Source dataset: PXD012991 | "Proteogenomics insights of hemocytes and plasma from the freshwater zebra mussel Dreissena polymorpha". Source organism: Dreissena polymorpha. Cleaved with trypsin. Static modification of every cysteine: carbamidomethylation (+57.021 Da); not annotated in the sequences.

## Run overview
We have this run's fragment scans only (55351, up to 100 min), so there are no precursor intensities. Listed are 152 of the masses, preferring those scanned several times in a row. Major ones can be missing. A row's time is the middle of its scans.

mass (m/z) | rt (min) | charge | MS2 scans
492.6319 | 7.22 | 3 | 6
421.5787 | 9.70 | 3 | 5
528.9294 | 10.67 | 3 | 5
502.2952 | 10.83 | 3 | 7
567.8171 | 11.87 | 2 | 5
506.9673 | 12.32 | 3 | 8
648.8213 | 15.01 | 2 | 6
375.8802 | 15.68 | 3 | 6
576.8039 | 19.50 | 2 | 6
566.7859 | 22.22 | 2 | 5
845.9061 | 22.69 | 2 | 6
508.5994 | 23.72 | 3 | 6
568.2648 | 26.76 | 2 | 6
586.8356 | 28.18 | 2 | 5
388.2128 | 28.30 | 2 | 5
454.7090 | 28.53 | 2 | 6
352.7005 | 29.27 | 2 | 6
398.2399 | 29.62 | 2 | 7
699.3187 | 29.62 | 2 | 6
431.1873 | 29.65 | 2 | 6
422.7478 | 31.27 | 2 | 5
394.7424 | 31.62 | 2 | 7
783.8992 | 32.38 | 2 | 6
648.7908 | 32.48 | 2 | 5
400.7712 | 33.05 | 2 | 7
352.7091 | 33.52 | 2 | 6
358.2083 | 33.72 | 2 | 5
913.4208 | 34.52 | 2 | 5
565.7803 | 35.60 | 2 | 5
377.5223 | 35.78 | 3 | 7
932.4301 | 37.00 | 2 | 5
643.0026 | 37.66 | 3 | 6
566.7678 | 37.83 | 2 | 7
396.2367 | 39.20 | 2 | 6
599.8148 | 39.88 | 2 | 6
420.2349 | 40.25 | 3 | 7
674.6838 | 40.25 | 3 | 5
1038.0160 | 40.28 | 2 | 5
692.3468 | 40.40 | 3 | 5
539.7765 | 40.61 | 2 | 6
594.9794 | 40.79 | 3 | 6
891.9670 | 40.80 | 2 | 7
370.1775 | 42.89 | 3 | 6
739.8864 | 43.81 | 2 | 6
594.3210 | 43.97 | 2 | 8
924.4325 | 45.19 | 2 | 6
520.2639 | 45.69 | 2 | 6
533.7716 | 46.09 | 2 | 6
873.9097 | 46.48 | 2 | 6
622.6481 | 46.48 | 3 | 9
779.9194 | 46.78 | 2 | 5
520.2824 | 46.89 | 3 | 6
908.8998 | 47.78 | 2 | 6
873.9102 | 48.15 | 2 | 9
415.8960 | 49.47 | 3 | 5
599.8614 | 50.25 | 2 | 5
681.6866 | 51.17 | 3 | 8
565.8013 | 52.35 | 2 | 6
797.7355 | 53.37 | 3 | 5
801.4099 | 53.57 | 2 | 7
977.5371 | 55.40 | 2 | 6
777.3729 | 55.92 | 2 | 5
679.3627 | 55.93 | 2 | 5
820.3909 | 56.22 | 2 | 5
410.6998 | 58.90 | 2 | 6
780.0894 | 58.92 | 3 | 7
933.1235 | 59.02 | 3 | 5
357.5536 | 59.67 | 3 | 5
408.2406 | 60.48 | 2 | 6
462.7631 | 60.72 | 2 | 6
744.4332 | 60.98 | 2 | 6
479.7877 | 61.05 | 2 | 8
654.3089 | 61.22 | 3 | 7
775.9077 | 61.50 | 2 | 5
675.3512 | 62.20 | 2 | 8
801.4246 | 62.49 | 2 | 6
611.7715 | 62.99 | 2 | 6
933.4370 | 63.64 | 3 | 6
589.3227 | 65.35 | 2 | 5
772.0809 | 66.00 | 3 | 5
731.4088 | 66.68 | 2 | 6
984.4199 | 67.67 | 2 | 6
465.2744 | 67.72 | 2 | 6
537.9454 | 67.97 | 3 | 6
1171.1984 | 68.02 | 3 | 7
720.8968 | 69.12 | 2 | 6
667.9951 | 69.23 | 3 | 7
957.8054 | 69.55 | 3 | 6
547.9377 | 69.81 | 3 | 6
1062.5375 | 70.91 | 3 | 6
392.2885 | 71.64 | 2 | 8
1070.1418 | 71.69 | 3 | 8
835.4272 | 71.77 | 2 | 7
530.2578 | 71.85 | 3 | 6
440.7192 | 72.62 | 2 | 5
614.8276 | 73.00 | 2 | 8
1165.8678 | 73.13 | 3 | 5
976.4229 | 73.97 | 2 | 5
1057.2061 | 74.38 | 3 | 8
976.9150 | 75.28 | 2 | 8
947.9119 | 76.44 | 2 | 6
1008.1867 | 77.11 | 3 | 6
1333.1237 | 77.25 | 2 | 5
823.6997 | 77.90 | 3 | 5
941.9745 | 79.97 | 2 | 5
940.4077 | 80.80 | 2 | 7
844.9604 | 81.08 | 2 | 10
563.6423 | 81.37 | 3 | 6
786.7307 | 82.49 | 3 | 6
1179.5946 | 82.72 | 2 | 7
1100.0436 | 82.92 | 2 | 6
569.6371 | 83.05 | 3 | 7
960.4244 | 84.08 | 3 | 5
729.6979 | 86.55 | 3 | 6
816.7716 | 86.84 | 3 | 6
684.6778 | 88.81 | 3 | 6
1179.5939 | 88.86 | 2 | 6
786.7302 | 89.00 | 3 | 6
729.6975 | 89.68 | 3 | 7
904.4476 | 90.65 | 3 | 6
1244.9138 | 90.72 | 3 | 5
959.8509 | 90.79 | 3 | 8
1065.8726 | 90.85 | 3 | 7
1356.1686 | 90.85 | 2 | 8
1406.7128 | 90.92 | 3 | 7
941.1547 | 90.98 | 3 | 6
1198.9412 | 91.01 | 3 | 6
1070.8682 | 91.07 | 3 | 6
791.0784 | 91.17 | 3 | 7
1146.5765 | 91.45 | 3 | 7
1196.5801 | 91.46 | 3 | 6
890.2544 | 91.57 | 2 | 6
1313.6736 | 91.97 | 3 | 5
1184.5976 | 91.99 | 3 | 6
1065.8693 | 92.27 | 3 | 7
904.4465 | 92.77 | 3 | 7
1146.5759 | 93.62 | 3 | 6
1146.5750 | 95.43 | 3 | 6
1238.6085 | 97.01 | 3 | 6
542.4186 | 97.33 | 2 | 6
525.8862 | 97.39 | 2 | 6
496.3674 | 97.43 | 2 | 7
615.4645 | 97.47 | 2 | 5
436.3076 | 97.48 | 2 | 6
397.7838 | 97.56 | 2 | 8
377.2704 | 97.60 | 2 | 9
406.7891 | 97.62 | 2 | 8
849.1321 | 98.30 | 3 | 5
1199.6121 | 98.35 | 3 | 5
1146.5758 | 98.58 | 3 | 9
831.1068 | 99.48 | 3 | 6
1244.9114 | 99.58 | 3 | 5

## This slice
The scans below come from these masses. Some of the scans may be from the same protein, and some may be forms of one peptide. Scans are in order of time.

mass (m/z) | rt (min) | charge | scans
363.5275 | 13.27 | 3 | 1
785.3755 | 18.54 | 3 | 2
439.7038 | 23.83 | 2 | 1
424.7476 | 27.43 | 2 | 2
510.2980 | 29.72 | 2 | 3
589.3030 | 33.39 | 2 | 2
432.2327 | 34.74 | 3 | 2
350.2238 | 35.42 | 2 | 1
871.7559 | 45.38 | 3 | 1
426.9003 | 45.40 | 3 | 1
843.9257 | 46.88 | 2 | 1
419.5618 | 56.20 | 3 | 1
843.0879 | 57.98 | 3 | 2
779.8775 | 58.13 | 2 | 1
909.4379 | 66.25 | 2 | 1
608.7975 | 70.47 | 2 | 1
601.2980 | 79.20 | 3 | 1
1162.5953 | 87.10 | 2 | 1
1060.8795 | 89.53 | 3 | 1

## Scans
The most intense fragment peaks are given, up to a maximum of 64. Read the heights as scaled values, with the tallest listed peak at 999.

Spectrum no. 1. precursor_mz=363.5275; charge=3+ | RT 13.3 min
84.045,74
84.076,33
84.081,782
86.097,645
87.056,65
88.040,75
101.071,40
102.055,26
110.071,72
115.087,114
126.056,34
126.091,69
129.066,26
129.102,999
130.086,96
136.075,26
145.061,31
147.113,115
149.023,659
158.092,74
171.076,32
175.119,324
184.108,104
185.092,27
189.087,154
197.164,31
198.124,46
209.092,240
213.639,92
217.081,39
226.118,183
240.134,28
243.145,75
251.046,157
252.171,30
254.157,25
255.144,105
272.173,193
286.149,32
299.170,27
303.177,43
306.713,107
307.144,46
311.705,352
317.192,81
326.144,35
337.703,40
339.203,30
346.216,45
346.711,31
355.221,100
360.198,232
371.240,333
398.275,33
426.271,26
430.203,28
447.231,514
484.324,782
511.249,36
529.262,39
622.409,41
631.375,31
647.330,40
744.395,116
Match: SEKPSLSGQR (confidence 0.99)
From: W2 domain-containing protein (DPMN_001993, A0A9D4MLZ7)
Identified fragments: 84.05 is E-H2O immonium; 84.08 is K-NH3 immonium; 86.10 is L/I immonium; 101.07 is Q immonium; 102.06 is E immonium; 158.09 is y1-NH3; 175.12 is y1; 189.09 is a2; 217.08 is b2; 286.15 is y2-NH3; 303.18 is y2; 360.20 is y3; 426.27 is internal KPSL; 430.20 is y4-NH3; 447.23 is y4; 511.25 is b5-H2O; 529.26 is b5; 744.40 is y7

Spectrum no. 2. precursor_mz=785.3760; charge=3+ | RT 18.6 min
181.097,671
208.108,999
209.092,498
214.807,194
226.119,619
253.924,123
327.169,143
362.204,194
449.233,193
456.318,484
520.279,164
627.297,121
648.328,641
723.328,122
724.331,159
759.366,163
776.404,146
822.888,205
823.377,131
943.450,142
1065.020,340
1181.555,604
Match: QPPQTGTPTHQGGYQQGAASSQK (confidence 0.90)
From: PB1 domain-containing protein (DPMN_051211, A0A9D4CJ14)
Identified fragments: 208.11 is b2-H2O; 209.09 is b2-NH3; 226.12 is b2; 327.17 is internal PQT; 362.20 is y3; 449.23 is y4; 520.28 is y5; 648.33 is y7; 759.37 is y8-NH3; 776.40 is y8; 822.89 is y16++; 943.45 is y19-H2O++; 1065.02 is y21++; 1181.56 is y12

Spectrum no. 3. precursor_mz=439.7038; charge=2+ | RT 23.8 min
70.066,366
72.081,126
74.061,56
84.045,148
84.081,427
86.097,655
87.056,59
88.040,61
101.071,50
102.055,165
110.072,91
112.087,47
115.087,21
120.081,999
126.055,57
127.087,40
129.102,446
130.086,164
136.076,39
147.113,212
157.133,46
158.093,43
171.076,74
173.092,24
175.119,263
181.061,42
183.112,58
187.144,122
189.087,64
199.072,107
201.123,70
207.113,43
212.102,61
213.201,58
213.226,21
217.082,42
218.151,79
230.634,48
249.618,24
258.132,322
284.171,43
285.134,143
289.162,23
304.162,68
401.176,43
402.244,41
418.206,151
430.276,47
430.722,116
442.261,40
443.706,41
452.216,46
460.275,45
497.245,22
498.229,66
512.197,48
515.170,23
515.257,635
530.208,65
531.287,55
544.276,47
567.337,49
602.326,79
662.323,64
Match: ESFPNER (confidence 0.99)
From: proton-translocating NAD(P)(+) transhydrogenase (DPMN_021025, A0A9D4NLI1)
Identified fragments: 70.07 is P immonium; 84.05 is E-H2O immonium; 87.06 is N immonium; 102.06 is a1; 112.09 is R-NH3 immonium; 120.08 is F immonium; 158.09 is y1-NH3; 175.12 is y1; 189.09 is a2; 199.07 is b2-H2O; 212.10 is internal PN; 217.08 is b2; 249.62 is y4-NH3++; 258.13 is y4++; 304.16 is y2; 401.18 is y3-NH3; 418.21 is y3; 497.25 is y4-H2O; 498.23 is y4-NH3; 515.26 is y4; 662.32 is y5

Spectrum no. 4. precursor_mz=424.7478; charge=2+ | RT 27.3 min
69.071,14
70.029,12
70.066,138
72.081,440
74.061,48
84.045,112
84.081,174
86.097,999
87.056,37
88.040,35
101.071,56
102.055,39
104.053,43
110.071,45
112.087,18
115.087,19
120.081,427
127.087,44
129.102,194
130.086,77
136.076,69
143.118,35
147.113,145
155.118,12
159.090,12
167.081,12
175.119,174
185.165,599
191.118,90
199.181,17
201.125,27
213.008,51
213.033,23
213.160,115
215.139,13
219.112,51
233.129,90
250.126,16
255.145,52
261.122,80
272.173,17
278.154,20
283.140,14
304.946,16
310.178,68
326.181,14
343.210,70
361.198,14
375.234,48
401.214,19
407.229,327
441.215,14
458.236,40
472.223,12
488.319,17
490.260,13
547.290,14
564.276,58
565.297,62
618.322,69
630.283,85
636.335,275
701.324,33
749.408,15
Match: VIAGTPYK (confidence 0.99)
From: proton-translocating NAD(P)(+) transhydrogenase (DPMN_021025, A0A9D4NLI1)
Identified fragments: 70.07 is P immonium; 72.08 is V immonium; 74.06 is T immonium; 84.08 is K-NH3 immonium; 86.10 is L/I immonium; 129.10 is y1-H2O; 130.09 is y1-NH3; 136.08 is Y immonium; 147.11 is y1; 185.17 is a2; 213.16 is b2; 233.13 is internal PY-CO; 261.12 is internal PY; 310.18 is y2; 407.23 is y3; 547.29 is y5-H2O; 565.30 is y5; 618.32 is y6-H2O; 636.34 is y6

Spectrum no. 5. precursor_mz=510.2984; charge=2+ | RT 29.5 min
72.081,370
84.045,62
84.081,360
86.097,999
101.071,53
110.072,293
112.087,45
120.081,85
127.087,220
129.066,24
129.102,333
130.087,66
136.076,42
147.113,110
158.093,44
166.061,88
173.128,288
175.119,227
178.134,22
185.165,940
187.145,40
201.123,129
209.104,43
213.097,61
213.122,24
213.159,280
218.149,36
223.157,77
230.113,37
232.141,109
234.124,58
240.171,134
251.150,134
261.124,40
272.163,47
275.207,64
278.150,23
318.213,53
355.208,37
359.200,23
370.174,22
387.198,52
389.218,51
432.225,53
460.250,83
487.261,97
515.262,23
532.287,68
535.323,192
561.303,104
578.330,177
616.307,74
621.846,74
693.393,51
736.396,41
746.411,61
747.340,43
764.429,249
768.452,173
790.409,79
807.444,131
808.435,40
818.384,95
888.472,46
Compared with scan 4, the neutral mass is about 171.10 Da heavier. Recurring here: scan 4's b2 and y1. Moved by the same mass: that scan's y3 to 578.33 (y4 here), y5 to 736.40 (y6 here), y6 to 807.44 (y7 here).
Match: VIAGTPYK(+43.01)K (confidence 0.90)
From: proton-translocating NAD(P)(+) transhydrogenase (DPMN_021025, A0A9D4NLI1)
Identified fragments: 72.08 is V immonium; 84.08 is K-NH3 immonium; 86.10 is L/I immonium; 101.07 is internal AG-CO; 129.07 is internal AG; 129.10 is y1-H2O; 130.09 is y1-NH3; 136.08 is Y immonium; 147.11 is y1; 185.17 is a2; 213.16 is b2; 230.11 is internal AGT; 261.12 is internal PY; 318.21 is y2; 432.23 is internal PYK(+43.01); 561.30 is y4-NH3; 578.33 is y4; 736.40 is y6; 790.41 is y7-NH3; 807.44 is y7

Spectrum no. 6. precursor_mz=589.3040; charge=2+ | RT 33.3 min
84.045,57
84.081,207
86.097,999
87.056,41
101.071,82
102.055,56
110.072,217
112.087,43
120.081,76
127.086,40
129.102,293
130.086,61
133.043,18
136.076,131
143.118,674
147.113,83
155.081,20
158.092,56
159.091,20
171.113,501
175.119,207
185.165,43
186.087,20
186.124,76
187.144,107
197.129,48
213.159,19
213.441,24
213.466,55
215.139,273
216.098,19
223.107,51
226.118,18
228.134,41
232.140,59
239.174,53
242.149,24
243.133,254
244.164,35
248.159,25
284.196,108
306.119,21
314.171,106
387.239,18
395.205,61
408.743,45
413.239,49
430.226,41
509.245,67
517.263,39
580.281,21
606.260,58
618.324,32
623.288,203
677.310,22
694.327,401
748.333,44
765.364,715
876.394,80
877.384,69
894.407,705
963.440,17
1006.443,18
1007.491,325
Match: AVIEAANNYGR (confidence 0.99)
From: proton-translocating NAD(P)(+) transhydrogenase (DPMN_021025, A0A9D4NLI1)
Identified fragments: 84.05 is E-H2O immonium; 86.10 is L/I immonium; 87.06 is N immonium; 102.06 is E immonium; 112.09 is R-NH3 immonium; 136.08 is Y immonium; 143.12 is a2; 158.09 is y1-NH3; 171.11 is b2; 175.12 is y1; 185.17 is internal VI-CO; 186.09 is internal AN; 213.16 is internal VI; 215.14 is internal IE-CO; 232.14 is y2; 243.13 is internal IE; 284.20 is b3; 314.17 is internal IEA; 395.21 is y3; 413.24 is b4; 509.25 is y4; 606.26 is y5-NH3; 623.29 is y5; 694.33 is y6; 748.33 is y7-NH3; 765.36 is y7; 876.39 is y8-H2O; 877.38 is y8-NH3; 894.41 is y8; 1007.49 is y9

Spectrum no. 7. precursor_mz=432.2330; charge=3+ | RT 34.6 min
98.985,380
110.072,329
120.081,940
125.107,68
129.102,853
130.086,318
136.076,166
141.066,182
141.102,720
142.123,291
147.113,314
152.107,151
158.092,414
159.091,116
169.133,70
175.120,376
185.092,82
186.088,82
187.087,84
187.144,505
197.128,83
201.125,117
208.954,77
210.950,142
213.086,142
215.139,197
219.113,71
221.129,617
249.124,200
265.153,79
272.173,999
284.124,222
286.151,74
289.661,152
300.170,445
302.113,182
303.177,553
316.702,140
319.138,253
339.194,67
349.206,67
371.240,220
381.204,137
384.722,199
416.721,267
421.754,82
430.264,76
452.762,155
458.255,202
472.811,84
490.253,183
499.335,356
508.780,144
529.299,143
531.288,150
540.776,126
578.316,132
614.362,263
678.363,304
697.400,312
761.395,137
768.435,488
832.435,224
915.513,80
Match: LTTFAM(+15.99)DKVPR (confidence 0.99)
From: proton-translocating NAD(P)(+) transhydrogenase (DPMN_021025, A0A9D4NLI1)
Identified fragments: 120.08 is F immonium; 158.09 is y1-NH3; 175.12 is y1; 187.14 is a2; 197.13 is b2-H2O; 215.14 is b2; 272.17 is y2; 349.21 is y6-CH4SO++; 371.24 is y3; 381.20 is y6++; 384.72 is y7-CH4SO++; 416.72 is y7++; 458.26 is y8-CH4SO++; 490.25 is y8++; 499.34 is y4; 508.78 is y9-CH4SO++; 540.78 is y9++; 614.36 is y5; 697.40 is y6-CH4SO; 761.40 is y6; 768.44 is y7-CH4SO; 832.44 is y7

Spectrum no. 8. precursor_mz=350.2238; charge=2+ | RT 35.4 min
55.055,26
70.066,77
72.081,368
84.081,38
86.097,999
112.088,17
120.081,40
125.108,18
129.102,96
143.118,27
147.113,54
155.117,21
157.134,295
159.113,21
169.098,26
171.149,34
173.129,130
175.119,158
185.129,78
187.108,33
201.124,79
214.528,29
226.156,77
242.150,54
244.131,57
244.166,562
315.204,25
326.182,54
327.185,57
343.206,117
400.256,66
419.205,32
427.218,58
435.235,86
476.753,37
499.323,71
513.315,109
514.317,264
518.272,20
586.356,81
Match: LSVGVPK (confidence 0.98)
From: proton-translocating NAD(P)(+) transhydrogenase (DPMN_021025, A0A9D4NLI1)
Identified fragments: 70.07 is P immonium; 72.08 is V immonium; 84.08 is K-NH3 immonium; 86.10 is L/I immonium; 129.10 is y1-H2O; 147.11 is y1; 159.11 is internal SV-CO; 169.10 is internal SV-H2O; 173.13 is a2; 187.11 is internal SV; 201.12 is b2; 226.16 is y2-H2O; 244.13 is internal SVG; 244.17 is y2; 400.26 is y4; 499.32 is y5; 586.36 is y6

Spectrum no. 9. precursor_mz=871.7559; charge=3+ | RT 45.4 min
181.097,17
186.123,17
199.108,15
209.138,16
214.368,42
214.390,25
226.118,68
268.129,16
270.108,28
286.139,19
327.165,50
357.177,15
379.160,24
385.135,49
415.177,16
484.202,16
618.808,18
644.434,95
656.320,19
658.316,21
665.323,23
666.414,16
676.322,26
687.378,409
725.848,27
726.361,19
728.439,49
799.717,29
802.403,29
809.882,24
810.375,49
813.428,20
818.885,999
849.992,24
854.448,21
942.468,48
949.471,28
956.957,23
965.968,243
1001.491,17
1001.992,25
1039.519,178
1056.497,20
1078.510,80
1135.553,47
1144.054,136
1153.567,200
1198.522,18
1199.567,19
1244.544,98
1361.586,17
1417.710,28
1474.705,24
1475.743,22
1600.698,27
Match: TPQPSTAPGSGSAGPGGKEFDPLSSQR (confidence 0.90)
From: PB1 domain-containing protein (DPMN_051211, A0A9D4CJ14)
Identified fragments: 181.10 is b2-H2O; 199.11 is b2; 226.12 is internal APG; 268.13 is internal PST-H2O; 286.14 is internal PST; 327.17 is b3; 357.18 is internal PSTA; 665.32 is b7-H2O; 687.38 is y6; 802.40 is y7; 949.47 is y8; 956.96 is y20-H2O++; 965.97 is y20++; 1001.49 is y21++; 1001.99 is y21++ 13C; 1078.51 is y9; 1135.55 is y24-NH3++; 1144.05 is y24++; 1199.57 is y25-NH3++; 1417.71 is y13; 1474.71 is y14

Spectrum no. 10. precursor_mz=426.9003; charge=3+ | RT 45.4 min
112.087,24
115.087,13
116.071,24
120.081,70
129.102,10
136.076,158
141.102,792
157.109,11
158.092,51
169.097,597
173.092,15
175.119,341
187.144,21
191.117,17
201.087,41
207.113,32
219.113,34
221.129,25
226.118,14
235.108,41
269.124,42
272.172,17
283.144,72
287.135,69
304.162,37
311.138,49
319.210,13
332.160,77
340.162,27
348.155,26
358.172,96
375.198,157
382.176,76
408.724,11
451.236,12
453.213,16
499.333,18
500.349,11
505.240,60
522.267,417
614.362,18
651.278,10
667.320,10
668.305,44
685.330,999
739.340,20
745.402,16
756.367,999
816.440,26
Against scan 7, this peptide measures about 16.00 Da lighter. The peaks in common include scan 7's y1, y2, y4 and y5. Moved by the same mass, divided by the ion's charge: scan 7's y6 to 745.40, y7 to 816.44, y7++ to 408.72.
Match: LTTFAMDKVPR (confidence 0.90)
From: proton-translocating NAD(P)(+) transhydrogenase (DPMN_021025, A0A9D4NLI1)
Identified fragments: 112.09 is R-NH3 immonium; 120.08 is F immonium; 157.11 is y1-H2O; 158.09 is y1-NH3; 175.12 is y1; 187.14 is a2; 272.17 is y2; 408.72 is y7++; 499.33 is y4; 614.36 is y5; 745.40 is y6; 816.44 is y7

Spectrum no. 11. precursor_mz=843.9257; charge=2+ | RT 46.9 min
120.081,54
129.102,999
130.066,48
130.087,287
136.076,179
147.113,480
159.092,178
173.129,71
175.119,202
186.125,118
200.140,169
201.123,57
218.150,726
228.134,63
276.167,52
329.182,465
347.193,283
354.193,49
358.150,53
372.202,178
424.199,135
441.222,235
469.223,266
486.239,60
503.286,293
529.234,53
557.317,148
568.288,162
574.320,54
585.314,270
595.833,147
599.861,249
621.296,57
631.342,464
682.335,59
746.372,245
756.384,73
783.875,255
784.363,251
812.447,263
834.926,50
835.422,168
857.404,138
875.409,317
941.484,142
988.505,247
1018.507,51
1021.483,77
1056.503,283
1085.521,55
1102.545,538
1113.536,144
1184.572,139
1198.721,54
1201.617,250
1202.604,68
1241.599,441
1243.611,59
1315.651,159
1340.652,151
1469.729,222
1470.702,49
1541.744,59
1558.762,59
Match: KGWNVNIEDGAGVEAK (confidence 0.99)
From: proton-translocating NAD(P)(+) transhydrogenase (DPMN_021025, A0A9D4NLI1)
Identified fragments: 129.10 is y1-H2O; 130.09 is y1-NH3; 147.11 is y1; 159.09 is W immonium; 186.13 is b2; 200.14 is y2-H2O; 201.12 is y2-NH3; 218.15 is y2; 228.13 is internal NI; 329.18 is y3-H2O; 347.19 is y3; 354.19 is b3-H2O; 358.15 is internal GWN; 372.20 is b3; 469.22 is b4-NH3; 486.24 is b4; 503.29 is y5; 557.32 is a5; 568.29 is b5-NH3; 574.32 is y6; 585.31 is b5; 621.30 is b12++; 631.34 is y7; 682.34 is b6-NH3; 746.37 is y8; 812.45 is b7; 834.93 is p-H2O++; 835.42 is p-NH3++; 857.40 is y9-H2O; 875.41 is y9; 941.48 is b8; 988.51 is y10; 1056.50 is b9; 1085.52 is y11-NH3; 1102.55 is y11; 1113.54 is b10; 1184.57 is b11; 1201.62 is y12; 1241.60 is b12; 1315.65 is y13; 1340.65 is b13; 1469.73 is b14; 1541.74 is y15-NH3; 1558.76 is y15

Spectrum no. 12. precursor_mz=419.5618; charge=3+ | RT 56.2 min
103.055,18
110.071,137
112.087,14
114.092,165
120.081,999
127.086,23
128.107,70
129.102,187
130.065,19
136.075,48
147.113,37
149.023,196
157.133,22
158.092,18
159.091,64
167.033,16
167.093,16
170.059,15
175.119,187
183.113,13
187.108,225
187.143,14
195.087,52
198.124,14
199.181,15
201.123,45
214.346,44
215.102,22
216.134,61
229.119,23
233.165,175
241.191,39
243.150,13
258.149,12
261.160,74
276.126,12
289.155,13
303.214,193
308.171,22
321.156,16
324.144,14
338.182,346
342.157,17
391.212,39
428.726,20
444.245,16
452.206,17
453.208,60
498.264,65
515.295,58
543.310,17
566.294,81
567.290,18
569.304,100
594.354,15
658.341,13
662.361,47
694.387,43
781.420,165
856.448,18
Match: FLDVSKLDYR isolated at M+1 (confidence 0.99)
From: W2 domain-containing protein (DPMN_001993, A0A9D4MLZ7)
Identified fragments: 112.09 is R-NH3 immonium; 120.08 is F immonium; 136.08 is Y immonium; 158.09 is y1-NH3; 175.12 is y1; 187.11 is internal VS; 198.12 is internal SK-H2O; 201.12 is internal LD-CO; 215.10 is internal DV; 216.13 is internal SK; 229.12 is internal LD; 233.17 is a2; 243.15 is b2-H2O; 261.16 is b2; 321.16 is y2-NH3; 338.18 is y2; 391.21 is y6++; 444.25 is internal SKLD; 453.21 is y3; 498.26 is y8++; 566.29 is y4; 694.39 is y5; 781.42 is y6

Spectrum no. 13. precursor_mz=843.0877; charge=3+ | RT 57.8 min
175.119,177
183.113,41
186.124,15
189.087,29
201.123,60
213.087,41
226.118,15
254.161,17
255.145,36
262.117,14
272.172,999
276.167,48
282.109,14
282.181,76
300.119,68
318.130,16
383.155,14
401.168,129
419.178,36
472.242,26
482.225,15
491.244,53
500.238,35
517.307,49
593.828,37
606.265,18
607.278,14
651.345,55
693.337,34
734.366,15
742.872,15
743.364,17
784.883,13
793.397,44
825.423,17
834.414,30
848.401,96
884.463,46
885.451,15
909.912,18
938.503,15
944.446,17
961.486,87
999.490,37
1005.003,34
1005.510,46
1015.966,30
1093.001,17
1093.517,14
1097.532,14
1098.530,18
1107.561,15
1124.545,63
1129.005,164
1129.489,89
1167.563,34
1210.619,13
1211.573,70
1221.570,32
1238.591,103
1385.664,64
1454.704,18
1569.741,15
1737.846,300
Match: not identified

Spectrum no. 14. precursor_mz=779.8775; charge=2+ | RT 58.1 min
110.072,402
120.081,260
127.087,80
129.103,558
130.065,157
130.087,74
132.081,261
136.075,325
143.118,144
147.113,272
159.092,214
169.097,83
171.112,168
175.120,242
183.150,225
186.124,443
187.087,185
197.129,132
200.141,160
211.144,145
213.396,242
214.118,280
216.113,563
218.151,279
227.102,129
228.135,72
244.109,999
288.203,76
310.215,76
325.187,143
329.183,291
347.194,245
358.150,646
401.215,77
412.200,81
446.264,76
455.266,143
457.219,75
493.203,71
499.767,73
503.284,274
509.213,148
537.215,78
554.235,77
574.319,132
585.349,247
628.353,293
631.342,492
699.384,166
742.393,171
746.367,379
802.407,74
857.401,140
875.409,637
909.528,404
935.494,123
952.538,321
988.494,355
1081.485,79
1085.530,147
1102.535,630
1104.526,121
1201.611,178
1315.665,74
Relative to scan 11, the neutral mass is about 128.10 Da lighter. Shared peaks include that scan's y6, y7, y8, y9, y10, y11, y12 and y13. Moved by the same mass: scan 11's b3 to 244.11 (b2 here), b4 to 358.15 (b3 here), b5 to 457.22 (b4 here).
Match: GWNVNIEDGAGVEAK (confidence 0.99)
From: proton-translocating NAD(P)(+) transhydrogenase (DPMN_021025, A0A9D4NLI1)
Identified fragments: 129.10 is y1-H2O; 130.09 is y1-NH3; 147.11 is y1; 159.09 is W immonium; 186.12 is internal NV-CO; 200.14 is y2-H2O; 214.12 is internal NV; 216.11 is a2; 218.15 is y2; 228.14 is internal NI; 244.11 is b2; 329.18 is y3-H2O; 347.19 is y3; 358.15 is b3; 446.26 is y4; 457.22 is b4; 503.28 is y5; 554.24 is b5-NH3; 574.32 is y6; 631.34 is y7; 746.37 is y8; 857.40 is y9-H2O; 875.41 is y9; 988.49 is y10; 1102.54 is y11; 1201.61 is y12; 1315.67 is y13

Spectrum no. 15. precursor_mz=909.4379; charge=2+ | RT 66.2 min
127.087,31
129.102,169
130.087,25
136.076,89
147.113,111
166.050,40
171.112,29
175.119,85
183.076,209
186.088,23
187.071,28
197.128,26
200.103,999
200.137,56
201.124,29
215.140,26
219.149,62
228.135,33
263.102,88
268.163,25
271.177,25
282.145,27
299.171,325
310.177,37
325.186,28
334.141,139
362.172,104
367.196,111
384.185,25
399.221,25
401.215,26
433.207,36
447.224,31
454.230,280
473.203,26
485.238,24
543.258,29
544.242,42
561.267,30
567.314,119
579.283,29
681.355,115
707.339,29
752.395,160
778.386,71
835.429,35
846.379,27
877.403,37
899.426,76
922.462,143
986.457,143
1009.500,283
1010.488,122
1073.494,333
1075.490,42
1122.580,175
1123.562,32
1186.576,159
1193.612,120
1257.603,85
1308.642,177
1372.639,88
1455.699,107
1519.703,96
Match: AQVFDALSSM(+15.99)ANISGYK (confidence 0.99)
From: proton-translocating NAD(P)(+) transhydrogenase (DPMN_021025, A0A9D4NLI1)
Identified fragments: 129.10 is y1-H2O; 130.09 is y1-NH3; 136.08 is Y immonium; 147.11 is y1; 183.08 is b2-NH3; 186.09 is internal AN; 187.07 is internal DA; 200.10 is b2; 200.14 is internal QV-CO; 201.12 is internal LS; 228.14 is internal QV; 263.10 is internal FD; 271.18 is a3; 282.15 is b3-NH3; 299.17 is b3; 310.18 is y2; 334.14 is internal FDA; 362.17 is internal VFD; 367.20 is y3; 433.21 is internal VFDA; 447.22 is internal FDAL; 454.23 is y4; 543.26 is b5-H2O; 544.24 is b5-NH3; 561.27 is b5; 567.31 is y5; 681.36 is y6; 752.40 is y7; 835.43 is y8-CH4SO; 899.43 is y8; 922.46 is y9-CH4SO; 986.46 is y9; 1009.50 is y10-CH4SO; 1073.49 is y10; 1122.58 is y11-CH4SO; 1186.58 is y11; 1193.61 is y12-CH4SO; 1257.60 is y12; 1308.64 is y13-CH4SO; 1372.64 is y13; 1519.70 is y14

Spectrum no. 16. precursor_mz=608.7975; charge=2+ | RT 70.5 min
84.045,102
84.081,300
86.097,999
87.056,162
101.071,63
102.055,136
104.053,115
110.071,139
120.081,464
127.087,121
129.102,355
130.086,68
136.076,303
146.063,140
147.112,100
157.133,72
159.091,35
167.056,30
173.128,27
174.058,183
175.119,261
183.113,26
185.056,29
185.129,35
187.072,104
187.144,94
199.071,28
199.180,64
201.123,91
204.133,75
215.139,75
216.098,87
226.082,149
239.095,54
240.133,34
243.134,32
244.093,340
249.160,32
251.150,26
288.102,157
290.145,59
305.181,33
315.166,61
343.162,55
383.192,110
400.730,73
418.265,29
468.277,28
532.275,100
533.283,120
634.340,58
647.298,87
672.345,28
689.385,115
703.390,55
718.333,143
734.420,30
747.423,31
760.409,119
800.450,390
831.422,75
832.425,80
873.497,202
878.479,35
Match: (+42.01)-MNEPGIDLTGK (confidence 0.99)
From: PB1 domain-containing protein (DPMN_051211, A0A9D4CJ14)
Identified fragments: 84.05 is E-H2O immonium; 84.08 is K-NH3 immonium; 86.10 is L/I immonium; 87.06 is N immonium; 102.06 is E immonium; 104.05 is M immonium; 129.10 is y1-H2O; 130.09 is y1-NH3; 146.06 is a1; 147.11 is y1; 174.06 is b1; 204.13 is y2; 288.10 is b2; 305.18 is y3; 383.19 is internal PGID; 400.73 is y8++; 418.27 is y4; 703.39 is y7; 800.45 is y8

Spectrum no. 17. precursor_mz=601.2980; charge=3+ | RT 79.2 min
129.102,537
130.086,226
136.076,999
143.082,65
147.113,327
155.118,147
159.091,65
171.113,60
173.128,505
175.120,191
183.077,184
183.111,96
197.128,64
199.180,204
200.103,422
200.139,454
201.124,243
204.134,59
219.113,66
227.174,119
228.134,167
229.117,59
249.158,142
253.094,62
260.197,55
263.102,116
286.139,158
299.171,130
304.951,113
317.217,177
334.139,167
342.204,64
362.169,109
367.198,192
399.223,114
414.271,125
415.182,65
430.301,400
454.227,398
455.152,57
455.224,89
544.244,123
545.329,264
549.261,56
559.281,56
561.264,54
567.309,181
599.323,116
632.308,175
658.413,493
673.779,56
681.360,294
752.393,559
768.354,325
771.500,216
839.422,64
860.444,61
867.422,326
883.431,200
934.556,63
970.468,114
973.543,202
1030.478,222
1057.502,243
Against scan 15, this peptide measures about 15.99 Da lighter. Shared peaks include that scan's b3, b5, y1, y3, y4, y5, y6 and y7. Moved by the same mass: scan 15's y8 to 883.43, y9 to 970.47, y10 to 1057.50.
Match: AQVFDALSSMANISGYK (confidence 0.99)
From: proton-translocating NAD(P)(+) transhydrogenase (DPMN_021025, A0A9D4NLI1)
Identified fragments: 129.10 is y1-H2O; 130.09 is y1-NH3; 136.08 is Y immonium; 147.11 is y1; 183.08 is b2-NH3; 200.10 is b2; 299.17 is b3; 334.14 is internal FDA; 362.17 is internal VFD; 367.20 is y3; 454.23 is y4; 544.24 is b5-NH3; 561.26 is b5; 567.31 is y5; 632.31 is b6; 681.36 is y6; 752.39 is y7; 883.43 is y8; 970.47 is y9; 1057.50 is y10

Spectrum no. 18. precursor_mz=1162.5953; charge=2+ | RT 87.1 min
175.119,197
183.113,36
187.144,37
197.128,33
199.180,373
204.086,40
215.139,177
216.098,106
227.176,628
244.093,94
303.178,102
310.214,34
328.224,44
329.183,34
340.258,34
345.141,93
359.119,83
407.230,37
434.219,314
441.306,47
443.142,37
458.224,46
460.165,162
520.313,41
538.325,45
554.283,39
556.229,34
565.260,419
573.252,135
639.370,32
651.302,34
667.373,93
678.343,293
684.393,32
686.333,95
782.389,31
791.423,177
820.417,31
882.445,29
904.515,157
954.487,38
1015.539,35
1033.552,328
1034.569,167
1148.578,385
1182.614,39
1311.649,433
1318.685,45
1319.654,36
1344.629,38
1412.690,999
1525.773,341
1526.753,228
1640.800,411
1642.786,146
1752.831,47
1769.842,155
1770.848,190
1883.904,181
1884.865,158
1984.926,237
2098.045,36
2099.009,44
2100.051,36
Match: ILITNEDITYDELLLMMQR (confidence 0.99)
From: PB1 domain-containing protein (DPMN_051211, A0A9D4CJ14)
Identified fragments: 175.12 is y1; 187.14 is internal IT-CO; 197.13 is internal IT-H2O; 199.18 is a2; 215.14 is internal IT; 216.10 is internal TN; 227.18 is b2; 244.09 is internal NE; 303.18 is y2; 310.21 is internal LIT-H2O; 328.22 is internal LIT; 329.18 is internal ITN; 340.26 is b3; 345.14 is internal TNE; 359.12 is internal NED; 434.22 is y3; 441.31 is b4; 458.22 is internal ITNE; 460.17 is internal TNED; 538.33 is b5-NH3; 565.26 is y4; 667.37 is b6-NH3; 678.34 is y5; 684.39 is b6; 782.39 is b7-NH3; 791.42 is y6; 904.52 is y7; 1015.54 is y8-H2O; 1033.55 is y8; 1148.58 is y9; 1311.65 is y10; 1412.69 is y11; 1525.77 is y12; 1640.80 is y13; 1752.83 is y14-NH3; 1769.84 is y14; 1770.85 is y14 13C; 1883.90 is y15; 1984.93 is y16; 2098.05 is y17

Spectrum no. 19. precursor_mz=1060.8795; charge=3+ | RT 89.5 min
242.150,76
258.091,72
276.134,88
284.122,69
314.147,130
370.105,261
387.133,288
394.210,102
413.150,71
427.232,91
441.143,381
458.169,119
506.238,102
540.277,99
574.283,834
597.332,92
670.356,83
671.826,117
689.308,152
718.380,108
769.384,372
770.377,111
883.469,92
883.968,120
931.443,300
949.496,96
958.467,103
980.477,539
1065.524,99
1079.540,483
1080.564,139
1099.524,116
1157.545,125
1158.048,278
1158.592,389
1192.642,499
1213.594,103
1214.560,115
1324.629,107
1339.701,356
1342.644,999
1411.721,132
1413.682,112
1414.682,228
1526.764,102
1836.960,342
Match: RYADVLFDVLFAGGQLAPGGSILEDPDQSK isolated at M+2 (confidence 0.90)
From: W2 domain-containing protein (DPMN_001993, A0A9D4MLZ7)
Identified fragments: 242.15 is internal QL; 276.13 is internal FAG; 314.15 is internal AGGQ; 506.24 is b4; 540.28 is b9++; 574.28 is y5; 670.36 is b11++; 671.83 is y13++; 689.31 is y6; 718.38 is b6; 883.47 is b16++; 883.97 is b16++ 13C; 931.44 is y8; 980.48 is b8; 1079.54 is b9; 1192.64 is b10; 1324.63 is y13-H2O; 1339.70 is b11; 1342.64 is y13; 1413.68 is y14; 1414.68 is y14 13C; 1526.76 is y15; 1836.96 is b17

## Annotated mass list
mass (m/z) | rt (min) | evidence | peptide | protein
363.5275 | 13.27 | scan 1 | SEKPSLSGQR | W2 domain-containing protein (A0A9D4MLZ7)
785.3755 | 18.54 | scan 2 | QPPQTGTPTHQGGYQQGAASSQK | PB1 domain-containing protein (A0A9D4CJ14)
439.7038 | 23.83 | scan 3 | ESFPNER | proton-translocating NAD(P)(+) transhydrogenase (A0A9D4NLI1)
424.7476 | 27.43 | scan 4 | VIAGTPYK | proton-translocating NAD(P)(+) transhydrogenase (A0A9D4NLI1)
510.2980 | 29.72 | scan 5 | VIAGTPYK(+43.01)K | proton-translocating NAD(P)(+) transhydrogenase (A0A9D4NLI1)
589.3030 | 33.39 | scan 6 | AVIEAANNYGR | proton-translocating NAD(P)(+) transhydrogenase (A0A9D4NLI1)
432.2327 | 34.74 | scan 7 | LTTFAM(+15.99)DKVPR | proton-translocating NAD(P)(+) transhydrogenase (A0A9D4NLI1)
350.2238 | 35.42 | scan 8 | LSVGVPK | proton-translocating NAD(P)(+) transhydrogenase (A0A9D4NLI1)
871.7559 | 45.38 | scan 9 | TPQPSTAPGSGSAGPGGKEFDPLSSQR | PB1 domain-containing protein (A0A9D4CJ14)
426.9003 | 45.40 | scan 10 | LTTFAMDKVPR | proton-translocating NAD(P)(+) transhydrogenase (A0A9D4NLI1)
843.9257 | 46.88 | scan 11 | KGWNVNIEDGAGVEAK | proton-translocating NAD(P)(+) transhydrogenase (A0A9D4NLI1)
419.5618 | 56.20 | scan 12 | FLDVSKLDYR isolated at M+1 | W2 domain-containing protein (A0A9D4MLZ7)
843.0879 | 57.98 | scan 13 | unlabelled | -
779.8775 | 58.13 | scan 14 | GWNVNIEDGAGVEAK | proton-translocating NAD(P)(+) transhydrogenase (A0A9D4NLI1)
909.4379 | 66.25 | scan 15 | AQVFDALSSM(+15.99)ANISGYK | proton-translocating NAD(P)(+) transhydrogenase (A0A9D4NLI1)
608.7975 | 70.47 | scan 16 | (+42.01)-MNEPGIDLTGK | PB1 domain-containing protein (A0A9D4CJ14)
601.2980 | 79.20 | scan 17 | AQVFDALSSMANISGYK | proton-translocating NAD(P)(+) transhydrogenase (A0A9D4NLI1)
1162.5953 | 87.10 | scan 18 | ILITNEDITYDELLLMMQR | PB1 domain-containing protein (A0A9D4CJ14)
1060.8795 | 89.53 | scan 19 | RYADVLFDVLFAGGQLAPGGSILEDPDQSK isolated at M+2 | W2 domain-containing protein (A0A9D4MLZ7)

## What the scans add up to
- Scans 1, 12 and 19: 3 peptides of W2 domain-containing protein (DPMN_001993, A0A9D4MLZ7). These scans cover residues 57-66 and 104-143 of its 468 residues.
- Scans 2, 9, 16 and 18: 4 peptides of PB1 domain-containing protein (DPMN_051211, A0A9D4CJ14). These scans cover residues 1-11, 25-43, 154-180 and 218-240 of its 487 residues.
- Scans 3, 4, 5, 6, 7, 8, 10, 11, 14, 15 and 17: 9 peptides of proton-translocating NAD(P)(+) transhydrogenase (DPMN_021025, A0A9D4NLI1). These scans cover residues 46-68, 83-98, 164-174 and 178-205 of its 214 residues.